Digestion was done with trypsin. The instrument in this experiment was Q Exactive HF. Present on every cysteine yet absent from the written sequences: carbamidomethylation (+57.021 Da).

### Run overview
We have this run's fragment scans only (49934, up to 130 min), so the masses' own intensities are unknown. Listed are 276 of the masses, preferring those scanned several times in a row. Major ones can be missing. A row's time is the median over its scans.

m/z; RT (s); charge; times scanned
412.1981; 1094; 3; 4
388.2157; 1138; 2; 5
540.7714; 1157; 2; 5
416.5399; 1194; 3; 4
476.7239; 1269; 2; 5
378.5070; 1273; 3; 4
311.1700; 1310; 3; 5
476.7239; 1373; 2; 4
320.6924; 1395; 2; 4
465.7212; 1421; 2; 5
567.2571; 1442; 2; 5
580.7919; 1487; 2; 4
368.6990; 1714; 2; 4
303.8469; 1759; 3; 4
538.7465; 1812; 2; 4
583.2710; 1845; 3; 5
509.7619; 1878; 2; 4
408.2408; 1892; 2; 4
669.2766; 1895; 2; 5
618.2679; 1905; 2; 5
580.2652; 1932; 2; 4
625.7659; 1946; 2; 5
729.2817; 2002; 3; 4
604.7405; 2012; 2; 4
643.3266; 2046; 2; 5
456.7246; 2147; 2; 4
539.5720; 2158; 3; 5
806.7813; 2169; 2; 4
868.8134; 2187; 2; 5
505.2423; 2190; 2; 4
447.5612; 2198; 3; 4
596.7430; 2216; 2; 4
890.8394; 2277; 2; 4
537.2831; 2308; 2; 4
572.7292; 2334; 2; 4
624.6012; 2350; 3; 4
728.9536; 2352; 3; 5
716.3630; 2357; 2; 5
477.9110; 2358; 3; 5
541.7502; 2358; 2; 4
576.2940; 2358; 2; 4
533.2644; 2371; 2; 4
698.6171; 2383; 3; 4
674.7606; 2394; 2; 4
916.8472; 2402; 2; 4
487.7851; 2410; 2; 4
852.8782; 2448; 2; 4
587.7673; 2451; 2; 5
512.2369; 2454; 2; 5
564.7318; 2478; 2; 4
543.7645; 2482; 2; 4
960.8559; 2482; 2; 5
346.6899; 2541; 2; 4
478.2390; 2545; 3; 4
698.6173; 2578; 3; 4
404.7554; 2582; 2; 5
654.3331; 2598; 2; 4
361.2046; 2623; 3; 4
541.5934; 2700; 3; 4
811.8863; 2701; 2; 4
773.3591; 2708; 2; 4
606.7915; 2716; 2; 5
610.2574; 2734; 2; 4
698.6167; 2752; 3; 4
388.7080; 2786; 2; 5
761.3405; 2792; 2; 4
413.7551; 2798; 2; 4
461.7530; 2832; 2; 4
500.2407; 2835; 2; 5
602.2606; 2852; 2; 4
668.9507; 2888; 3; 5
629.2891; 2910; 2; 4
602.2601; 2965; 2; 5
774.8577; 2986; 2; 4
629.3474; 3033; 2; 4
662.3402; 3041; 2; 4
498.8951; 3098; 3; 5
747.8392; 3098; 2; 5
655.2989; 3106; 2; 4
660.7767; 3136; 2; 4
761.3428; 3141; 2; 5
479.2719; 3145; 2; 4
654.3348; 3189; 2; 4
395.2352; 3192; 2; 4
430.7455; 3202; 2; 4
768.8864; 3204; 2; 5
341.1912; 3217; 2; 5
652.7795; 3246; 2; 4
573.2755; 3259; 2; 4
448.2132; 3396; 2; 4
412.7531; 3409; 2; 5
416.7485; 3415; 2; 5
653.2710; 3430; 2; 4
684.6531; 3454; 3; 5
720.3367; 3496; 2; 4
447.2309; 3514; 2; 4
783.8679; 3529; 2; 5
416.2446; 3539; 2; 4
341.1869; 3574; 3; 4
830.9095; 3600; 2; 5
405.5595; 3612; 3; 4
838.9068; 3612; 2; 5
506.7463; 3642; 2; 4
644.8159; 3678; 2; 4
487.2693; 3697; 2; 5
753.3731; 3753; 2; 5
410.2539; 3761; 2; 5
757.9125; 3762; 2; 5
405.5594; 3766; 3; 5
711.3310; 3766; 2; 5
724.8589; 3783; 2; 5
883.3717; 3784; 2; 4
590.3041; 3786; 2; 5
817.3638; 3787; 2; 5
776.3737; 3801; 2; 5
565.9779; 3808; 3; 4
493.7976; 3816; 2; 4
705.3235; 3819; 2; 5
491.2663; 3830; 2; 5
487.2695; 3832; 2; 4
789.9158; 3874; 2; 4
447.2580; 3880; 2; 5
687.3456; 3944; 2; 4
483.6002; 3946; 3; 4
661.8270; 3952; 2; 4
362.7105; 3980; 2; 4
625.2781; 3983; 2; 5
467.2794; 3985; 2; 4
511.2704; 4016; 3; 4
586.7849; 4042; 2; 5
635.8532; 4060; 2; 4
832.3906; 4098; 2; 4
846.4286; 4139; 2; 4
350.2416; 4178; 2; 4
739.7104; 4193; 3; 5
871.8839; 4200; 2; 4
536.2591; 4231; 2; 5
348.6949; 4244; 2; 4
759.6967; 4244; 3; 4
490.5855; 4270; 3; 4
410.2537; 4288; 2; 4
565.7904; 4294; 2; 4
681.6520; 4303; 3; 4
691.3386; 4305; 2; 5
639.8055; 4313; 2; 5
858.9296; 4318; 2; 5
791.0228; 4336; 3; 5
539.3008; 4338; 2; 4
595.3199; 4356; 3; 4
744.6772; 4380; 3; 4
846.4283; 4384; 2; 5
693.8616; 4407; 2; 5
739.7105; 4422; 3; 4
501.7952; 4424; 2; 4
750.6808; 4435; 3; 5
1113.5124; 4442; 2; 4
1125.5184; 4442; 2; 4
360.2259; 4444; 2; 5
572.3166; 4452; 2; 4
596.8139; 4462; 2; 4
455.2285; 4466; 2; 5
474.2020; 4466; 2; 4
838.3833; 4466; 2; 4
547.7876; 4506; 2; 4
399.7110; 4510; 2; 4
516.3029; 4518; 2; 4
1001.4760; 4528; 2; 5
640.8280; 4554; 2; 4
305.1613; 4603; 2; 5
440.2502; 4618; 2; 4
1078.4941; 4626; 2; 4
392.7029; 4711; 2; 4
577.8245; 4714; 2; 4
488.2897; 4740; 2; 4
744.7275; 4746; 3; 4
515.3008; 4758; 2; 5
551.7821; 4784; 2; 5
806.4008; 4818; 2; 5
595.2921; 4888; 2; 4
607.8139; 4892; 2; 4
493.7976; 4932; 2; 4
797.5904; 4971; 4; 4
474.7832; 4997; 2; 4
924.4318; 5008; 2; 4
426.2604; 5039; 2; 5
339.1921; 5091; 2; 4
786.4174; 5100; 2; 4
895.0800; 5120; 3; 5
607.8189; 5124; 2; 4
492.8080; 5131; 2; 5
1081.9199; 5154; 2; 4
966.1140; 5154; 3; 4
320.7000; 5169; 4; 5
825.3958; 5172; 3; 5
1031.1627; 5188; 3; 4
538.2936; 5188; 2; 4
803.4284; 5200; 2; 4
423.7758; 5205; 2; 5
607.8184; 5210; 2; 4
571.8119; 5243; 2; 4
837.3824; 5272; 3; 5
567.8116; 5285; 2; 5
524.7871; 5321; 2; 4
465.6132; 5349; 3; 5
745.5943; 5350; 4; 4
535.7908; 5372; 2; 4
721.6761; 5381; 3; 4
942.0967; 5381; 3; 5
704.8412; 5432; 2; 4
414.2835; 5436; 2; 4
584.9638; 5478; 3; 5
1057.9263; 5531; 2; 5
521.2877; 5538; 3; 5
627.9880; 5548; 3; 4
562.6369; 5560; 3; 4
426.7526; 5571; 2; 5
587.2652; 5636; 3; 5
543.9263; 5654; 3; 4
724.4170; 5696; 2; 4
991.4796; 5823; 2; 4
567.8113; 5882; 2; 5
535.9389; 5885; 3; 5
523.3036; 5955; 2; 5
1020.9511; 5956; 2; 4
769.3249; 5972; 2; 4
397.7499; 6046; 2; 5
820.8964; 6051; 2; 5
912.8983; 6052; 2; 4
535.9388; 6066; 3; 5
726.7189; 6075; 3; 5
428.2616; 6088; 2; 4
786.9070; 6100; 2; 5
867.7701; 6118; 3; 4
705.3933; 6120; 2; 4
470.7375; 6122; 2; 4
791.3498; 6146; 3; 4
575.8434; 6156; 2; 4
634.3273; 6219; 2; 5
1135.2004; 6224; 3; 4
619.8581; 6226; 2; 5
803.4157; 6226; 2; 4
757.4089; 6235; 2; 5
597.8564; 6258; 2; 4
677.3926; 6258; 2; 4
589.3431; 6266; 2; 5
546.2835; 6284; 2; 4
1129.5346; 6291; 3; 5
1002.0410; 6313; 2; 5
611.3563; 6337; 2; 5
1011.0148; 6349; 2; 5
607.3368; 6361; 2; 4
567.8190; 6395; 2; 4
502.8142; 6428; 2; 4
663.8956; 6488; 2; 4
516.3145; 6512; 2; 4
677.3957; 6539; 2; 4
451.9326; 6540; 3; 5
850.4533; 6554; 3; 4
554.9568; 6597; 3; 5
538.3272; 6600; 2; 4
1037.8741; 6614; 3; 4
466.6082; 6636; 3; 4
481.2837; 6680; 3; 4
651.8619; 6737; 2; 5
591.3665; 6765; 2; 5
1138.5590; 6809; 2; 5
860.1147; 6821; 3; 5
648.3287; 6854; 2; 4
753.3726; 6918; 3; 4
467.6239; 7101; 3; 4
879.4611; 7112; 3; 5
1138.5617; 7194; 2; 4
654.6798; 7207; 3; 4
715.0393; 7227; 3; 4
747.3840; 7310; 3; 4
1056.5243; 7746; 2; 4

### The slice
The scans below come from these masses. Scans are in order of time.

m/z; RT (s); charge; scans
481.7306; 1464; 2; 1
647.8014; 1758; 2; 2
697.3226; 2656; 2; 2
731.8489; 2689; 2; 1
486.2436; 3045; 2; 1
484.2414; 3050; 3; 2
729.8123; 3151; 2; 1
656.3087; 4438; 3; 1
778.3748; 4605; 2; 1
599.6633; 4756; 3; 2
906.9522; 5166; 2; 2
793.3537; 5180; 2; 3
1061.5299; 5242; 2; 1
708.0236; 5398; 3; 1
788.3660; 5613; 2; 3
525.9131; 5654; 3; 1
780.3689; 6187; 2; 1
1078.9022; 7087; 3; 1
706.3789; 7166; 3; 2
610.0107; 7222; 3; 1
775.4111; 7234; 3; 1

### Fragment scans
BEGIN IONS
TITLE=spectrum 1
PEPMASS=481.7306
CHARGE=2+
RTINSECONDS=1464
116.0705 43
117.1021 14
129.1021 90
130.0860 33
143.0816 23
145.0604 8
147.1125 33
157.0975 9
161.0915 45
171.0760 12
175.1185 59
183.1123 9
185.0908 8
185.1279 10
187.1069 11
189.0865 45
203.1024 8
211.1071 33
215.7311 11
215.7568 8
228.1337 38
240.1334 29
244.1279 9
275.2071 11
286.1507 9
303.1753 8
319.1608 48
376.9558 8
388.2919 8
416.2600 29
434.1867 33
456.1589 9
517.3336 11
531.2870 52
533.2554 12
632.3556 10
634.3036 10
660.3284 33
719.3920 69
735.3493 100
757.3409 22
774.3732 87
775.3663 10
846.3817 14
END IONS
Ions assigned: 161.0915 (a2), 171.0760 (b2-H2O), 175.1185 (y1), 189.0865 (b2), 286.1507 (y2-NH3), 303.1753 (y2), 416.2600 (y3), 531.2870 (y4), 660.3284 (y5), 757.3409 (y6-NH3), 774.3732 (y6)
Call: STNEDLQR, very strong

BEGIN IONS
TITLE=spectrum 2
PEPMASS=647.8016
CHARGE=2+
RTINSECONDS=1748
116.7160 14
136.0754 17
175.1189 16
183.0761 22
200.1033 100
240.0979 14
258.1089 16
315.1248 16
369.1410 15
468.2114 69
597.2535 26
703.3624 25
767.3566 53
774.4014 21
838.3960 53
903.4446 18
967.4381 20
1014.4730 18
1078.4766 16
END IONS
Ions assigned: 183.0761 (b2-NH3), 200.1033 (b2), 240.0979 (internal-QE-H2O), 258.1089 (internal-QE), 468.2114 (y4), 597.2535 (y5), 703.3624 (y7-CH4SO), 767.3566 (y7), 774.4014 (y8-CH4SO), 838.3960 (y8), 903.4446 (y9-CH4SO), 967.4381 (y9), 1078.4766 (y10-NH3)
Call: AQQEAGLESM(+15.99)SK, very strong

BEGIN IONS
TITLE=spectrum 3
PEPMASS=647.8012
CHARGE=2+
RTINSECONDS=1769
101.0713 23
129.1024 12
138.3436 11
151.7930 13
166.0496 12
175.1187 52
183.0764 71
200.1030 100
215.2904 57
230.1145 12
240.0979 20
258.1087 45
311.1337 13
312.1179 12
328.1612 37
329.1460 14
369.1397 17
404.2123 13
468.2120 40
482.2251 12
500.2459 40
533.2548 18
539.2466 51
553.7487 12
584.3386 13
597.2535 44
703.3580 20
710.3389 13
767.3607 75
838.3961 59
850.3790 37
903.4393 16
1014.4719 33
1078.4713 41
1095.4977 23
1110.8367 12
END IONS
The same precursor as scan 2 and at about the same time. Shared peaks include that scan's b2, y4, y5, y7 and y8.
Ions assigned: 101.0713 (immonium Q), 129.1024 (y1-H2O), 183.0764 (b2-NH3), 200.1030 (b2), 230.1145 (internal-QE-CO), 240.0979 (internal-QE-H2O), 258.1087 (internal-QE), 311.1337 (b3-NH3), 328.1612 (b3), 329.1460 (internal-QEA), 404.2123 (y4-CH4SO), 468.2120 (y4), 533.2548 (y5-CH4SO), 539.2466 (y10-H2O^2), 597.2535 (y5), 703.3580 (y7-CH4SO), 710.3389 (y6), 767.3607 (y7), 838.3961 (y8), 903.4393 (y9-CH4SO), 1078.4713 (y10-NH3), 1095.4977 (y10)
Call: AQQEAGLESM(+15.99)SK, very strong

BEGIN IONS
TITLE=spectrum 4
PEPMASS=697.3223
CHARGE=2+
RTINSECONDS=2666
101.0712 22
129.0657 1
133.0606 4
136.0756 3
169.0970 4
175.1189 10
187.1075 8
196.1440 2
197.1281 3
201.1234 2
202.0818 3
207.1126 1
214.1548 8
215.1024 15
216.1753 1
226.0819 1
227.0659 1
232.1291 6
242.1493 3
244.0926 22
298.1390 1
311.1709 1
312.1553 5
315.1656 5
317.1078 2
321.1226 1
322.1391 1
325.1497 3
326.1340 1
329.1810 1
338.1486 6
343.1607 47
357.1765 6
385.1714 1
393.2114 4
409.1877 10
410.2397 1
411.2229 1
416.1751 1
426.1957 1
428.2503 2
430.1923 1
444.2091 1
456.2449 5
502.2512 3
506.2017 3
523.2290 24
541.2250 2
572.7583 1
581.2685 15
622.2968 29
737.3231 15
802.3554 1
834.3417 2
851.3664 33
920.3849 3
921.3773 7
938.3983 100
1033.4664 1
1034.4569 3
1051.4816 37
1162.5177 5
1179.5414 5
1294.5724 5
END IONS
Ions assigned: 101.0712 (immonium Q), 175.1189 (y1), 187.1075 (a2), 201.1234 (internal-LS), 202.0818 (internal-SN), 214.1548 (internal-QL-CO), 215.1024 (b2), 242.1493 (internal-QL), 244.0926 (internal-DQ), 311.1709 (internal-QLS-H2O), 315.1656 (a3), 317.1078 (internal-SND), 321.1226 (y2-NH3), 325.1497 (b3-H2O), 326.1340 (b3-NH3), 329.1810 (internal-QLS), 338.1486 (y2), 343.1607 (b3), 357.1765 (internal-DQL), 409.1877 (y3), 416.1751 (internal-SNDV), 428.2503 (a4), 430.1923 (internal-LSND), 444.2091 (internal-DQLS), 456.2449 (b4), 506.2017 (y4-NH3), 523.2290 (y4), 581.2685 (y10-H2O^2), 622.2968 (y5), 737.3231 (y6), 834.3417 (y7-NH3), 851.3664 (y7), 920.3849 (y8-H2O), 921.3773 (y8-NH3), 938.3983 (y8), 1033.4664 (y9-H2O), 1034.4569 (y9-NH3), 1051.4816 (y9), 1162.5177 (y10-NH3), 1179.5414 (y10), 1294.5724 (y11)
Call: VDQLSNDVNAM(+31.99)R, strong

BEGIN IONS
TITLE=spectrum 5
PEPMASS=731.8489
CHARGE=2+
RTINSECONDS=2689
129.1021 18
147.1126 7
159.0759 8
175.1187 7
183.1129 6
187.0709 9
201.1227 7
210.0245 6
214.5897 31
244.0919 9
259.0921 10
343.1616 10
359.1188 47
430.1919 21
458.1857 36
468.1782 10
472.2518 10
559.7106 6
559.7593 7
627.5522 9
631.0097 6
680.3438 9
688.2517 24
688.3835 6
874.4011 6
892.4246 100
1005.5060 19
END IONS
Ions assigned: 129.1021 (y1-H2O), 147.1126 (y1), 159.0759 (a2), 187.0709 (b2), 244.0919 (b3), 343.1616 (internal-AGDV), 359.1188 (b4), 430.1919 (a5), 458.1857 (b5), 472.2518 (y5), 680.3438 (y7), 892.4246 (y9), 1005.5060 (y10)
Call: DAGDVIPDAHGGPNK, very strong

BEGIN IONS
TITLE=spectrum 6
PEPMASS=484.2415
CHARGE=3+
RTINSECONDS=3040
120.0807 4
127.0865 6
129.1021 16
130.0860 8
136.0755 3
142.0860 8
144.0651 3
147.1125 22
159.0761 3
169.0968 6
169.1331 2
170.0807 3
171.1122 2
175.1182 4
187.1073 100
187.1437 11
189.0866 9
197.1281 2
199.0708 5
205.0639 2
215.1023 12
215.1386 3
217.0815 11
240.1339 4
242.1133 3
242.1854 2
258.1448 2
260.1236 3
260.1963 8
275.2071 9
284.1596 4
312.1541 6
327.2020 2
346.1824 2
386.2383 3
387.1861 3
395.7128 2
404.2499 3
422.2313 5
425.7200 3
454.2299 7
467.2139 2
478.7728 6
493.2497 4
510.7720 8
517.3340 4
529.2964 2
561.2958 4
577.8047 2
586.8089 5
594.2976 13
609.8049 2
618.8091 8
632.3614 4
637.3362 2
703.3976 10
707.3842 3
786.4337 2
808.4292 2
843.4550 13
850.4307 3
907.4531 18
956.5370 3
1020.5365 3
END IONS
Ions assigned: 129.1021 (y1-H2O), 130.0860 (y1-NH3), 147.1125 (y1), 171.1122 (internal-LG), 187.1073 (a2), 187.1437 (internal-TL-CO), 189.0866 (internal-DT-CO), 197.1281 (internal-TL-H2O), 199.0708 (internal-DT-H2O), 205.0639 (internal-GM(+15.99)), 215.1023 (b2), 215.1386 (internal-TL), 217.0815 (internal-DT), 240.1339 (internal-EK-H2O), 258.1448 (internal-EK), 275.2071 (y2), 386.2383 (y3-H2O), 387.1861 (internal-DTLG), 404.2499 (y3), 422.2313 (y8-CH4SO^2), 425.7200 (y7^2), 454.2299 (y8^2), 478.7728 (y9-CH4SO^2), 510.7720 (y9^2), 517.3340 (y4), 529.2964 (y10-CH4SO^2), 561.2958 (y10^2), 586.8089 (y11-CH4SO^2), 609.8049 (y11-H2O^2), 618.8091 (y11^2), 632.3614 (y5), 703.3976 (y6), 786.4337 (y7-CH4SO), 843.4550 (y8-CH4SO), 850.4307 (y7), 907.4531 (y8), 956.5370 (y9-CH4SO), 1020.5365 (y9)
Call: DVDTLGM(+15.99)ADIEKK, very strong

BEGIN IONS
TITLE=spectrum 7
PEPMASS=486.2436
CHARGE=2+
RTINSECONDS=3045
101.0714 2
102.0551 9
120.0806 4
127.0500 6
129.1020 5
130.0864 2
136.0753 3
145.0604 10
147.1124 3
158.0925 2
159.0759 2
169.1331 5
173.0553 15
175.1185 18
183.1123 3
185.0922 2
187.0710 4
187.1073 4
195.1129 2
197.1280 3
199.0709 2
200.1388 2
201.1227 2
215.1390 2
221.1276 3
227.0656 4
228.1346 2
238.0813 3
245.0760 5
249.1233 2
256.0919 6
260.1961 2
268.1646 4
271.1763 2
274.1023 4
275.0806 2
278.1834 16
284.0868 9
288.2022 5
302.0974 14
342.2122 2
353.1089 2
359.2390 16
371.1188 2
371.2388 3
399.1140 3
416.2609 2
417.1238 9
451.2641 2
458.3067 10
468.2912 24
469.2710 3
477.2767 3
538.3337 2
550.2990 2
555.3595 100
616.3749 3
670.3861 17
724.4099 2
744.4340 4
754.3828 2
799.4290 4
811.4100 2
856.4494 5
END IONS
Ions assigned: 102.0551 (immonium E), 145.0604 (a2), 158.0925 (y1-NH3), 159.0759 (internal-GE-CO), 169.1331 (internal-PV-CO), 173.0553 (b2), 175.1185 (y1), 187.0710 (internal-GE), 197.1280 (internal-PV), 227.0656 (internal-ED-H2O), 245.0760 (internal-ED), 268.1646 (internal-PVA), 271.1763 (y2-NH3), 274.1023 (a3), 278.1834 (y5^2), 284.0868 (b3-H2O), 288.2022 (y2), 302.0974 (b3), 342.2122 (y3-NH3), 359.2390 (y3), 399.1140 (b4-H2O), 417.1238 (b4), 458.3067 (y4), 538.3337 (y5-NH3), 555.3595 (y5), 670.3861 (y6), 799.4290 (y7), 856.4494 (y8)
Call: N(+0.98)GEDPVAIR, very strong

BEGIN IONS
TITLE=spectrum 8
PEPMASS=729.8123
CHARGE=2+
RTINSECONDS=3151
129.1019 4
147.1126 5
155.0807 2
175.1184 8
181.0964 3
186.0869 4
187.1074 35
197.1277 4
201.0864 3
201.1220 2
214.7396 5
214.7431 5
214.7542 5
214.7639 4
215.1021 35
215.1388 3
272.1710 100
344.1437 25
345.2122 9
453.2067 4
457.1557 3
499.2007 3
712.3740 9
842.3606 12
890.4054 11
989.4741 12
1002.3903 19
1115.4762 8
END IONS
Ions assigned: 175.1184 (y1), 187.1074 (a2), 215.1021 (b2), 272.1710 (y2), 344.1437 (b3), 457.1557 (internal-PEDD), 842.3606 (y7), 1002.3903 (y8), 1115.4762 (y9)
Call: DVEICNPEDDPR, very strong

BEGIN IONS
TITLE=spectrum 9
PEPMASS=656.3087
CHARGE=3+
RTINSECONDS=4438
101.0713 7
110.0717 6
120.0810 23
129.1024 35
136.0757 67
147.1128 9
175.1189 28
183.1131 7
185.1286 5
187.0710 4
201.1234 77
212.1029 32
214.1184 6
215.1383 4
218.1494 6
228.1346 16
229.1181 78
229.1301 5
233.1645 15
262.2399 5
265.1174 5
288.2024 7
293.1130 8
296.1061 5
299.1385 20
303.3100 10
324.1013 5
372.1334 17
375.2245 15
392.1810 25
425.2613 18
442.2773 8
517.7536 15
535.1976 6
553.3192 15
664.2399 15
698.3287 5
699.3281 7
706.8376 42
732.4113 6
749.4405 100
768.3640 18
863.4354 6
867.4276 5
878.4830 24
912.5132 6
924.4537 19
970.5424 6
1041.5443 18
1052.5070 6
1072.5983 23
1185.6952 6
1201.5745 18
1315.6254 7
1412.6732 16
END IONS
Ions assigned: 101.0713 (immonium Q), 110.0717 (immonium H), 136.0757 (immonium Y), 175.1189 (y1), 201.1234 (a2), 212.1029 (internal-PN), 228.1346 (internal-VQ), 229.1181 (b2), 265.1174 (internal-EY-CO), 288.2024 (y2), 293.1130 (internal-EY), 296.1061 (internal-CY-CO), 324.1013 (internal-CY), 372.1334 (internal-PNC), 375.2245 (y6^2), 392.1810 (b3), 425.2613 (y3), 535.1976 (internal-YPNC), 553.3192 (y4), 664.2399 (internal-PNCYE), 698.3287 (y11-NH3^2), 706.8376 (y11^2), 732.4113 (y6-NH3), 749.4405 (y6), 878.4830 (y7), 1041.5443 (y8), 1201.5745 (y9), 1315.6254 (y10), 1412.6732 (y11)
Call: VEYYPNCYEPVQHLR, very strong

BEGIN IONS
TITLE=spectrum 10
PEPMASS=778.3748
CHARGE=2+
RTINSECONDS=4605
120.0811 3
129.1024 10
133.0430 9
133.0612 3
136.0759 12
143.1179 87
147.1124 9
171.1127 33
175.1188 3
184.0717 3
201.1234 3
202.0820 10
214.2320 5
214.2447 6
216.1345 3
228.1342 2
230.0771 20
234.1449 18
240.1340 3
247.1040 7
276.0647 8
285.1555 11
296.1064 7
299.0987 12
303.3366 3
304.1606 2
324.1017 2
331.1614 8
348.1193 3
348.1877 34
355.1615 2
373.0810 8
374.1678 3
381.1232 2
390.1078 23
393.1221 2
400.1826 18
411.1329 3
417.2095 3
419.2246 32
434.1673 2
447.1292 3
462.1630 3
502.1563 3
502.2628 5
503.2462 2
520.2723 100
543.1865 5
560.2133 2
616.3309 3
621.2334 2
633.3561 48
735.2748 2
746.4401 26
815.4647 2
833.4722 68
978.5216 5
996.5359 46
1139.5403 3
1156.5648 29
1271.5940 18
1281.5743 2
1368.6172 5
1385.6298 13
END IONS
Ions assigned: 129.1024 (y1-H2O), 133.0430 (immonium C(cam)), 136.0759 (immonium Y), 143.1179 (a2), 147.1124 (y1), 171.1127 (b2), 184.0717 (internal-NS-H2O), 201.1234 (internal-SL), 202.0820 (internal-NS), 216.1345 (y2-H2O), 228.1342 (internal-IN), 230.0771 (internal-ND), 234.1449 (y2), 276.0647 (internal-DC), 285.1555 (b3), 296.1064 (internal-CY-CO), 324.1017 (internal-CY), 331.1614 (y3-NH3), 348.1877 (y3), 374.1678 (internal-TANS), 390.1078 (internal-NDC), 393.1221 (internal-CYS-H2O), 400.1826 (b4), 411.1329 (internal-CYS), 419.2246 (y4), 502.2628 (y5-H2O), 503.2462 (y5-NH3), 520.2723 (y5), 543.1865 (b5-NH3), 560.2133 (b5), 616.3309 (y6-NH3), 633.3561 (y6), 746.4401 (y7), 815.4647 (y8-H2O), 833.4722 (y8), 978.5216 (y9-H2O), 996.5359 (y9), 1139.5403 (y10-NH3), 1156.5648 (y10), 1271.5940 (y11), 1368.6172 (y12-NH3), 1385.6298 (y12)
Call: GINDCYSLITANSK, very strong

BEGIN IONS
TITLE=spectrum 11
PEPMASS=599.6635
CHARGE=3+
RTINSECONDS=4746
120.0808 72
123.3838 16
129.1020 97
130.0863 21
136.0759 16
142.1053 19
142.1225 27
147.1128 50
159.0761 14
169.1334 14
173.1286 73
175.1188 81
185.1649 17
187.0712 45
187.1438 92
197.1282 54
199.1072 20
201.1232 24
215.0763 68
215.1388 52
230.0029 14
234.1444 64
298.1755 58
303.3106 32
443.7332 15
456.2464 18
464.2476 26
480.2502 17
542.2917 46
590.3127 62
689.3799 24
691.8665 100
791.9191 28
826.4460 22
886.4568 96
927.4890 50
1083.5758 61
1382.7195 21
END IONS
Ions assigned: 129.1020 (y1-H2O), 130.0863 (y1-NH3), 147.1128 (y1), 159.0761 (internal-GE-CO), 173.1286 (internal-TV-CO), 187.0712 (internal-GE), 187.1438 (a2), 197.1282 (b2-H2O), 201.1232 (internal-TV), 215.1388 (b2), 234.1444 (y2), 298.1755 (b3-H2O), 464.2476 (y9^2), 542.2917 (y11^2), 590.3127 (y6), 689.3799 (y7), 691.8665 (y14^2), 791.9191 (y16^2), 826.4460 (y8), 927.4890 (y9), 1083.5758 (y11), 1382.7195 (y14)
Call: LTTVGEIGVTHVGGLESK, very strong

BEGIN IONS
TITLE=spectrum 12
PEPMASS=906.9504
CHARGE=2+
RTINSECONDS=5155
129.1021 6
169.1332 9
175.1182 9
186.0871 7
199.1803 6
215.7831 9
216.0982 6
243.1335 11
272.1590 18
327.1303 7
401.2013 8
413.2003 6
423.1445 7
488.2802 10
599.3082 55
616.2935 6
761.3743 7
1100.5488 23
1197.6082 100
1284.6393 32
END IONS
Ions assigned: 175.1182 (y1), 216.0982 (internal-QS), 243.1335 (internal-LE), 272.1590 (b3), 401.2013 (b4), 488.2802 (y4), 599.3082 (y11^2), 616.2935 (b6), 761.3743 (y7), 1100.5488 (y10), 1197.6082 (y11), 1284.6393 (y12)
Call: SALEQSPPELASDIAER, very strong

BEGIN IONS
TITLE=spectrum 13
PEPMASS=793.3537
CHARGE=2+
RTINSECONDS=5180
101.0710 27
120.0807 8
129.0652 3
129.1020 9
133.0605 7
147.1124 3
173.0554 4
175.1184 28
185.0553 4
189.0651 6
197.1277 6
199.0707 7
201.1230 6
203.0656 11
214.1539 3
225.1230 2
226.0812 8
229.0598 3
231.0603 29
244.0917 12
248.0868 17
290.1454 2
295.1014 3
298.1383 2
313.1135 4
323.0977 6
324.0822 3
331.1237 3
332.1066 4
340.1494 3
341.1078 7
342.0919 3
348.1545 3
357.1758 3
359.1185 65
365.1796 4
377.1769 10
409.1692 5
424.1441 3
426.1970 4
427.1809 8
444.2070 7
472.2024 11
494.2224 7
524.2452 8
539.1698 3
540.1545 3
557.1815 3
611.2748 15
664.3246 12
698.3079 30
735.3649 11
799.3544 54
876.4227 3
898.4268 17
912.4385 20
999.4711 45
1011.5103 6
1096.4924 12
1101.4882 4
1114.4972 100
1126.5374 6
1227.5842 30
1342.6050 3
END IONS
Ions assigned: 129.1020 (y1-H2O), 147.1124 (y1), 226.0812 (b2-H2O), 244.0917 (b2), 313.1135 (b3-H2O), 331.1237 (b3), 348.1545 (y2-NH3), 365.1796 (y2), 494.2224 (y3), 557.1815 (b5-H2O), 664.3246 (y5), 735.3649 (y6), 898.4268 (y7), 1011.5103 (y8), 1126.5374 (y9), 1342.6050 (y11)
Call: ENSEDIYAGIEW(+31.99)K, weak

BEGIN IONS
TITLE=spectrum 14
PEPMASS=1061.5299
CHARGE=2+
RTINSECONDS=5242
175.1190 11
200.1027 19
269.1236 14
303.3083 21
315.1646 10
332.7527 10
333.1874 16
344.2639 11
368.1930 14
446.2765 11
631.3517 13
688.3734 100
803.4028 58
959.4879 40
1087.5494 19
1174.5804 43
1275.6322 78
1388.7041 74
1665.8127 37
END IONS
Ions assigned: 175.1190 (y1), 200.1027 (b2), 269.1236 (b3-H2O), 315.1646 (internal-QSV), 333.1874 (y3), 368.1930 (b4-H2O), 446.2765 (y4), 631.3517 (y6), 688.3734 (y7), 803.4028 (y8), 959.4879 (y10), 1087.5494 (y11), 1174.5804 (y12), 1275.6322 (y13), 1388.7041 (y14), 1665.8127 (y16)
Call: AQSVANYLTSQGVN(+0.98)GANLSAR, very strong

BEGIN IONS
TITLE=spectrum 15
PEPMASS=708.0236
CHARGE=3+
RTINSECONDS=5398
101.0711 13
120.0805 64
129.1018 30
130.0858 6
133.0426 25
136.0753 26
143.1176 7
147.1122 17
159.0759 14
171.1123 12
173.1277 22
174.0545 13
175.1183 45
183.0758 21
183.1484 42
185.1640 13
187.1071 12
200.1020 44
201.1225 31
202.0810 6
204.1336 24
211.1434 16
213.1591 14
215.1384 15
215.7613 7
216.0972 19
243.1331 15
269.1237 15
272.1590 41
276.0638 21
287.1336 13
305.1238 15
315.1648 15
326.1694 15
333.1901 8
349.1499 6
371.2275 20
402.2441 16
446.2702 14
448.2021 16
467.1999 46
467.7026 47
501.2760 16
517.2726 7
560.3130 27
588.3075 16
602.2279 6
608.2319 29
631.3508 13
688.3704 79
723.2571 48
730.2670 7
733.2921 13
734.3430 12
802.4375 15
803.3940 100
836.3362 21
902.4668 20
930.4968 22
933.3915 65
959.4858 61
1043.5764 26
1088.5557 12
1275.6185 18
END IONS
The same neutral mass as scan 14, at another charge, but 3 min later. Recurring here: that scan's y1, y3, y4, y6, y7, y8, y10 and y13.
Ions assigned: 101.0711 (immonium Q), 136.0753 (immonium Y), 175.1183 (y1), 183.0758 (b2-NH3), 200.1020 (b2), 269.1237 (b3-H2O), 272.1590 (internal-LSA), 287.1336 (b3), 315.1648 (internal-QSV), 333.1901 (y3), 349.1499 (internal-ANY), 446.2702 (y4), 560.3130 (y5), 631.3508 (y6), 688.3704 (y7), 734.3430 (b7), 803.3940 (y8), 902.4668 (y9), 959.4858 (y10), 1275.6185 (y13)
Call: AQSVANYLTSQGVN(+0.98)GANLSAR, very strong

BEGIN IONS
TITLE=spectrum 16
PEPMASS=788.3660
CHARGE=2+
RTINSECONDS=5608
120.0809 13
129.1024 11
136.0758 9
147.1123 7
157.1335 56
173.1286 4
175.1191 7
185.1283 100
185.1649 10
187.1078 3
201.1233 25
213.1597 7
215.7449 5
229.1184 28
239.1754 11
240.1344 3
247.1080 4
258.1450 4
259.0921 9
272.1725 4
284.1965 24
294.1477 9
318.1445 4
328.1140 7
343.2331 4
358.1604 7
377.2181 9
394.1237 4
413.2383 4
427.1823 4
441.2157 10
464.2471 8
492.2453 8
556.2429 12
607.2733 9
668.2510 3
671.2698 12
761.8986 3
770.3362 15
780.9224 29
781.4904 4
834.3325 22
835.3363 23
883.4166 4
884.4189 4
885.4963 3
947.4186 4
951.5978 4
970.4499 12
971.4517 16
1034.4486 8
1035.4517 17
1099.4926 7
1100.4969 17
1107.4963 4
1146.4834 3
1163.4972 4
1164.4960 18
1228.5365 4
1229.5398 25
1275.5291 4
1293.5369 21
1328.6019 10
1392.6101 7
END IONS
Ions assigned: 120.0809 (immonium F), 129.1024 (y1-H2O), 136.0758 (immonium Y), 147.1123 (y1), 157.1335 (a2), 173.1286 (internal-SI-CO), 185.1283 (b2), 185.1649 (internal-LV-CO), 201.1233 (internal-SI), 213.1597 (internal-LV), 229.1184 (internal-VE), 259.0921 (internal-EE), 284.1965 (b3), 294.1477 (y2), 358.1604 (internal-VEE), 377.2181 (y3-CH4SO), 394.1237 (internal-YDD), 413.2383 (b4), 441.2157 (y3), 492.2453 (y4-CH4SO), 556.2429 (y4), 607.2733 (y5-CH4SO), 671.2698 (y5), 770.3362 (y6-CH4SO), 834.3325 (y6), 835.3363 (y6 iso1), 883.4166 (y7-CH4SO), 884.4189 (y7-CH4SO iso1), 947.4186 (y7), 970.4499 (y8-CH4SO), 1034.4486 (y8), 1099.4926 (y9-CH4SO), 1163.4972 (y9), 1228.5365 (y10-CH4SO)
Call: ALVEESIYDDFM(+15.99)K, very strong

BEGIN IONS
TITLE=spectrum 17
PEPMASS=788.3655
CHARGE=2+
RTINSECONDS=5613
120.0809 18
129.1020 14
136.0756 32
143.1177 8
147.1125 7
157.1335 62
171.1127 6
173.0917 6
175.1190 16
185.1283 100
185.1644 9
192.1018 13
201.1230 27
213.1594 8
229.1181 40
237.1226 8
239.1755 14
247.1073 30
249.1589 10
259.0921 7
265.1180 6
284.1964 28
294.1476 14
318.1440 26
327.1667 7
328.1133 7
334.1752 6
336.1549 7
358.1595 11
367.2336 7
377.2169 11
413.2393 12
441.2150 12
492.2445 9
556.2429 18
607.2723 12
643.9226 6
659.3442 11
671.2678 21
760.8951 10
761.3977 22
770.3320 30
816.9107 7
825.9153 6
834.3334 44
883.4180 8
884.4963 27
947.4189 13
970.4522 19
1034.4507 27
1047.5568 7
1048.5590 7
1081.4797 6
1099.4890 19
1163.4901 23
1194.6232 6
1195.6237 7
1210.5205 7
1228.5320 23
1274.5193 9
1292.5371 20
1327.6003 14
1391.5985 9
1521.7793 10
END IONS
Same precursor as scan 16 and at about the same time. The peaks in common include that scan's y2, y3, y4, y5, y6, y7, y8 and y9.
Ions assigned: 120.0809 (immonium F), 129.1020 (y1-H2O), 136.0756 (immonium Y), 147.1125 (y1), 157.1335 (a2), 185.1283 (b2), 185.1644 (internal-LV-CO), 201.1230 (internal-SI), 213.1594 (internal-LV), 229.1181 (internal-VE), 259.0921 (internal-EE), 284.1964 (b3), 294.1476 (y2), 358.1595 (internal-VEE), 377.2169 (y3-CH4SO), 413.2393 (b4), 441.2150 (y3), 492.2445 (y4-CH4SO), 556.2429 (y4), 607.2723 (y5-CH4SO), 671.2678 (y5), 770.3320 (y6-CH4SO), 834.3334 (y6), 883.4180 (y7-CH4SO), 947.4189 (y7), 970.4522 (y8-CH4SO), 1034.4507 (y8), 1099.4890 (y9-CH4SO), 1163.4901 (y9), 1228.5320 (y10-CH4SO), 1274.5193 (y10-H2O), 1292.5371 (y10), 1327.6003 (y11-CH4SO), 1391.5985 (y11)
Call: ALVEESIYDDFM(+15.99)K, very strong

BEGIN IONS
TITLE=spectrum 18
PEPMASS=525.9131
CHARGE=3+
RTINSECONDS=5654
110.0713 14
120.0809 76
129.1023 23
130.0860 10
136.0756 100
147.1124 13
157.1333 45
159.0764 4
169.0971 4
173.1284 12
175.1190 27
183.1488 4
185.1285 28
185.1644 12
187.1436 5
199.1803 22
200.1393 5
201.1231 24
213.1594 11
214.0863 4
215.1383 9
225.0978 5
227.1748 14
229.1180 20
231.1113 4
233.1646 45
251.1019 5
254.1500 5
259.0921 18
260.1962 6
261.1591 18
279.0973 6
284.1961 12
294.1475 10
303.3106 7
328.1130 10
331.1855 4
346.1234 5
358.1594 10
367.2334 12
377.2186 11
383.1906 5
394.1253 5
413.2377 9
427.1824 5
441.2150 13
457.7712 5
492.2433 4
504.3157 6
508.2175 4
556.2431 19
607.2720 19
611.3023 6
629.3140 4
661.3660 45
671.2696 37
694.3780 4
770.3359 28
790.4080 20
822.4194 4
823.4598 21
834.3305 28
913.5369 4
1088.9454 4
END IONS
Same neutral mass as scan 16, in a different charge state. Recurring here: that scan's b3, b4, y1, y2, y3, y4, y5 and y6.
Ions assigned: 120.0809 (immonium F), 129.1023 (y1-H2O), 130.0860 (y1-NH3), 136.0756 (immonium Y), 147.1124 (y1), 157.1333 (a2), 173.1284 (internal-SI-CO), 185.1285 (b2), 185.1644 (internal-LV-CO), 201.1231 (internal-SI), 213.1594 (internal-LV), 229.1180 (internal-VE), 251.1019 (internal-YD-CO), 259.0921 (internal-EE), 279.0973 (internal-YD), 284.1961 (b3), 294.1475 (y2), 328.1130 (internal-EES-H2O), 346.1234 (internal-EES), 358.1594 (internal-VEE), 377.2186 (y3-CH4SO), 394.1253 (internal-YDD), 413.2377 (b4), 441.2150 (y3), 492.2433 (y4-CH4SO), 556.2431 (y4), 607.2720 (y5-CH4SO), 611.3023 (b6-H2O), 629.3140 (b6), 671.2696 (y5), 770.3359 (y6-CH4SO), 834.3305 (y6)
Call: ALVEESIYDDFM(+15.99)K, very strong

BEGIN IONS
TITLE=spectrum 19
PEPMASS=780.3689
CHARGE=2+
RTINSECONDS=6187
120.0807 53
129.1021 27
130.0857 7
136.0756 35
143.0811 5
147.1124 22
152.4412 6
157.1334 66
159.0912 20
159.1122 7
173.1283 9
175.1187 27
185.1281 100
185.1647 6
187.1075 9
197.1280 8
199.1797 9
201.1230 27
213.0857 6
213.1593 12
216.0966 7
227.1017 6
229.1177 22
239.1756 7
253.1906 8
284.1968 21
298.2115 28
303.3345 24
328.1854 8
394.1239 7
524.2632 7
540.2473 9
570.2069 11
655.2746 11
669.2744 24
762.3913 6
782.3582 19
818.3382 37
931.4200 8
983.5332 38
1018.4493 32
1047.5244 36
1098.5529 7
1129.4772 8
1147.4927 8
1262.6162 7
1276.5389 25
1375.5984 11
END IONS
Against scan 17, this peptide measures about 15.99 Da lighter. Shared peaks include scan 17's b2, b3 and y1. Moved by the same mass: scan 17's y4 to 540.2473, y5 to 655.2746, y6 to 818.3382, y7 to 931.4200, y8 to 1018.4493.
Ions assigned: 120.0807 (immonium F), 129.1021 (y1-H2O), 130.0857 (y1-NH3), 136.0756 (immonium Y), 147.1124 (y1), 157.1334 (a2), 173.1283 (internal-SI-CO), 185.1281 (b2), 185.1647 (internal-LV-CO), 201.1230 (internal-SI), 213.1593 (internal-LV), 229.1177 (internal-VE), 284.1968 (b3), 394.1239 (internal-YDD), 540.2473 (y4), 655.2746 (y5), 818.3382 (y6), 931.4200 (y7), 1018.4493 (y8), 1129.4772 (y9-H2O), 1147.4927 (y9), 1276.5389 (y10), 1375.5984 (y11)
Call: ALVEESIYDDFMK, very strong

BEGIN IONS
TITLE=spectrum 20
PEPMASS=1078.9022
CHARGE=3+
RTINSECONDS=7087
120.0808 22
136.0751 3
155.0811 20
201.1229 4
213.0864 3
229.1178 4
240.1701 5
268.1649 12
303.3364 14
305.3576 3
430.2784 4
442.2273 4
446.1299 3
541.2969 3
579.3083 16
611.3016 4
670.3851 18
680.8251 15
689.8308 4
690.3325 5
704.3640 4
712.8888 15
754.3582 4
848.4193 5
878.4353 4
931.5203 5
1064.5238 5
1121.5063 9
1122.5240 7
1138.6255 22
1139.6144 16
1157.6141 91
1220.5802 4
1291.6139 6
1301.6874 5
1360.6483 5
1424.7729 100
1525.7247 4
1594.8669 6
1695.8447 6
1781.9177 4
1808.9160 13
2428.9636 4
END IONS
Ions assigned: 120.0808 (immonium F), 155.0811 (internal-PG), 201.1229 (a2), 229.1178 (b2), 268.1649 (internal-GLP), 430.2784 (y4), 579.3083 (y11^2), 680.8251 (b15-H2O^2), 689.8308 (b15^2), 690.3325 (b15^2 iso1), 712.8888 (y14^2), 754.3582 (b16-H2O^2), 848.4193 (b18^2), 931.5203 (y9), 1139.6144 (y11-H2O), 1157.6141 (y11), 1220.5802 (b13), 1291.6139 (b14), 1360.6483 (b15-H2O), 1424.7729 (y14), 1525.7247 (b16), 1594.8669 (y16), 1695.8447 (b18), 1808.9160 (b19)
Call: DLAEGGLAHEGAVASFLGLPGIPETAETVALAR selected as M+2, strong

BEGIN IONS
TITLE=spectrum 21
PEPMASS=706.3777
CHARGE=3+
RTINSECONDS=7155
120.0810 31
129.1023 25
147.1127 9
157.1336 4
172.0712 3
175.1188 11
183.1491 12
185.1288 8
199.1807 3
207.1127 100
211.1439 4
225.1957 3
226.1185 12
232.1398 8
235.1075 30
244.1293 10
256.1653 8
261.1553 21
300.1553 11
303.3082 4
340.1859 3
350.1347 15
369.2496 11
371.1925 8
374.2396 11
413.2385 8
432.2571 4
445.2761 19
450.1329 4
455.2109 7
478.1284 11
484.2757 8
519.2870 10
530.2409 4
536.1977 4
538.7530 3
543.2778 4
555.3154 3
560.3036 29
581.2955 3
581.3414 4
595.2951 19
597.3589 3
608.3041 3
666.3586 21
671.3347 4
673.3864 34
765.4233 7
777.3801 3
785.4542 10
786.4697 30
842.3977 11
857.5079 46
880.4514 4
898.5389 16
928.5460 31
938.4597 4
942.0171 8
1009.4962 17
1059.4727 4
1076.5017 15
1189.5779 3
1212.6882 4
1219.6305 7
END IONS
Ions assigned: 120.0810 (immonium F), 129.1023 (y1-H2O), 147.1127 (y1), 157.1336 (internal-LA-CO), 172.0712 (internal-GN), 185.1288 (internal-LA), 207.1127 (a2), 235.1075 (b2), 244.1293 (y2-NH3), 256.1653 (internal-LAA), 261.1553 (y2), 300.1553 (internal-IDA), 350.1347 (b3), 369.2496 (internal-LAAL), 374.2396 (y3), 413.2385 (internal-ALID), 445.2761 (y4), 530.2409 (b10-NH3^2), 536.1977 (b5), 538.7530 (b10^2), 543.2778 (y5-NH3), 560.3036 (y5), 595.2951 (b11^2), 673.3864 (y6), 777.3801 (b7), 786.4697 (y7), 857.5079 (y8), 928.5460 (y9), 942.0171 (y18^2), 1059.4727 (b10-NH3), 1076.5017 (b10), 1189.5779 (b11), 1212.6882 (y12)
Call: SFDADKLQGNLAALIDALNK, very strong

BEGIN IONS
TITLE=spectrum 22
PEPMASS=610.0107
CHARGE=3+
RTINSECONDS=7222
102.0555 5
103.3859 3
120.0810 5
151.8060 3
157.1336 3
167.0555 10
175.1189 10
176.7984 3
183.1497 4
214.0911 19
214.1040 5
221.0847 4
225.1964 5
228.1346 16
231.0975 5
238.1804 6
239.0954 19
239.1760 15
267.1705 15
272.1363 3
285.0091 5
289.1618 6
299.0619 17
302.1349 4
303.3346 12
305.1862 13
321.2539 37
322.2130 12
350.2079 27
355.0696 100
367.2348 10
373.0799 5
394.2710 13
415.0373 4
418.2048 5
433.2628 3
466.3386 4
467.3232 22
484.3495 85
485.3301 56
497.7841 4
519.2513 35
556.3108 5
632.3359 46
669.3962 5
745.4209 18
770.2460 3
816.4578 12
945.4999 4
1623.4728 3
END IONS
Ions assigned: 102.0555 (immonium E), 175.1189 (y1), 228.1346 (b2), 272.1363 (y2-NH3), 289.1618 (y2), 302.1349 (internal-TEA), 418.2048 (y3), 519.2513 (y4), 556.3108 (b5), 632.3359 (y5), 669.3962 (b6), 745.4209 (y6), 816.4578 (y7), 945.4999 (y8)
Call: INVQTLLTEAILTENR, very strong

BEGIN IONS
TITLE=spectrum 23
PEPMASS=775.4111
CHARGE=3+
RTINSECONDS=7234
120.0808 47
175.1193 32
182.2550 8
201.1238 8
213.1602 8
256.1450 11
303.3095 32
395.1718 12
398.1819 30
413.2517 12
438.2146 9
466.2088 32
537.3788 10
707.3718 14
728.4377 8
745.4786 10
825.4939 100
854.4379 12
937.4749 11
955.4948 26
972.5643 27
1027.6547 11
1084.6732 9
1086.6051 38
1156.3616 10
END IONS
Ions assigned: 120.0808 (immonium F), 175.1193 (y1), 213.1602 (internal-IV), 398.1819 (internal-PWN), 413.2517 (y7^2), 707.3718 (b8), 728.4377 (y6), 825.4939 (y7), 854.4379 (b9), 937.4749 (b10-H2O), 955.4948 (b10), 972.5643 (y8), 1086.6051 (y9)
Call: DPVGPVAAFTPWNFPVNQIVR, strong

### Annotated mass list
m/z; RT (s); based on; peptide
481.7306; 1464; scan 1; STNEDLQR
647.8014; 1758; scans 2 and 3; AQQEAGLESM(+15.99)SK
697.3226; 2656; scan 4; VDQLSNDVNAM(+31.99)R
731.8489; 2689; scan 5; DAGDVIPDAHGGPNK
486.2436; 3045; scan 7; N(+0.98)GEDPVAIR
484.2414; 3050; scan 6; DVDTLGM(+15.99)ADIEKK
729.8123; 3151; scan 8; DVEICNPEDDPR
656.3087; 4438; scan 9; VEYYPNCYEPVQHLR
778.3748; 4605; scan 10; GINDCYSLITANSK
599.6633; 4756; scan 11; LTTVGEIGVTHVGGLESK
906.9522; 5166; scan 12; SALEQSPPELASDIAER
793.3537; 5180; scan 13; ENSEDIYAGIEW(+31.99)K (only a guess)
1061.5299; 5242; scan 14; AQSVANYLTSQGVN(+0.98)GANLSAR
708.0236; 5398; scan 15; AQSVANYLTSQGVN(+0.98)GANLSAR
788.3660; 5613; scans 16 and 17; ALVEESIYDDFM(+15.99)K
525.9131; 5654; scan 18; ALVEESIYDDFM(+15.99)K
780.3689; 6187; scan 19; ALVEESIYDDFMK
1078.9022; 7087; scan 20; DLAEGGLAHEGAVASFLGLPGIPETAETVALAR selected as M+2
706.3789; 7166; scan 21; SFDADKLQGNLAALIDALNK
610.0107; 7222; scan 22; INVQTLLTEAILTENR
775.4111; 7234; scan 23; DPVGPVAAFTPWNFPVNQIVR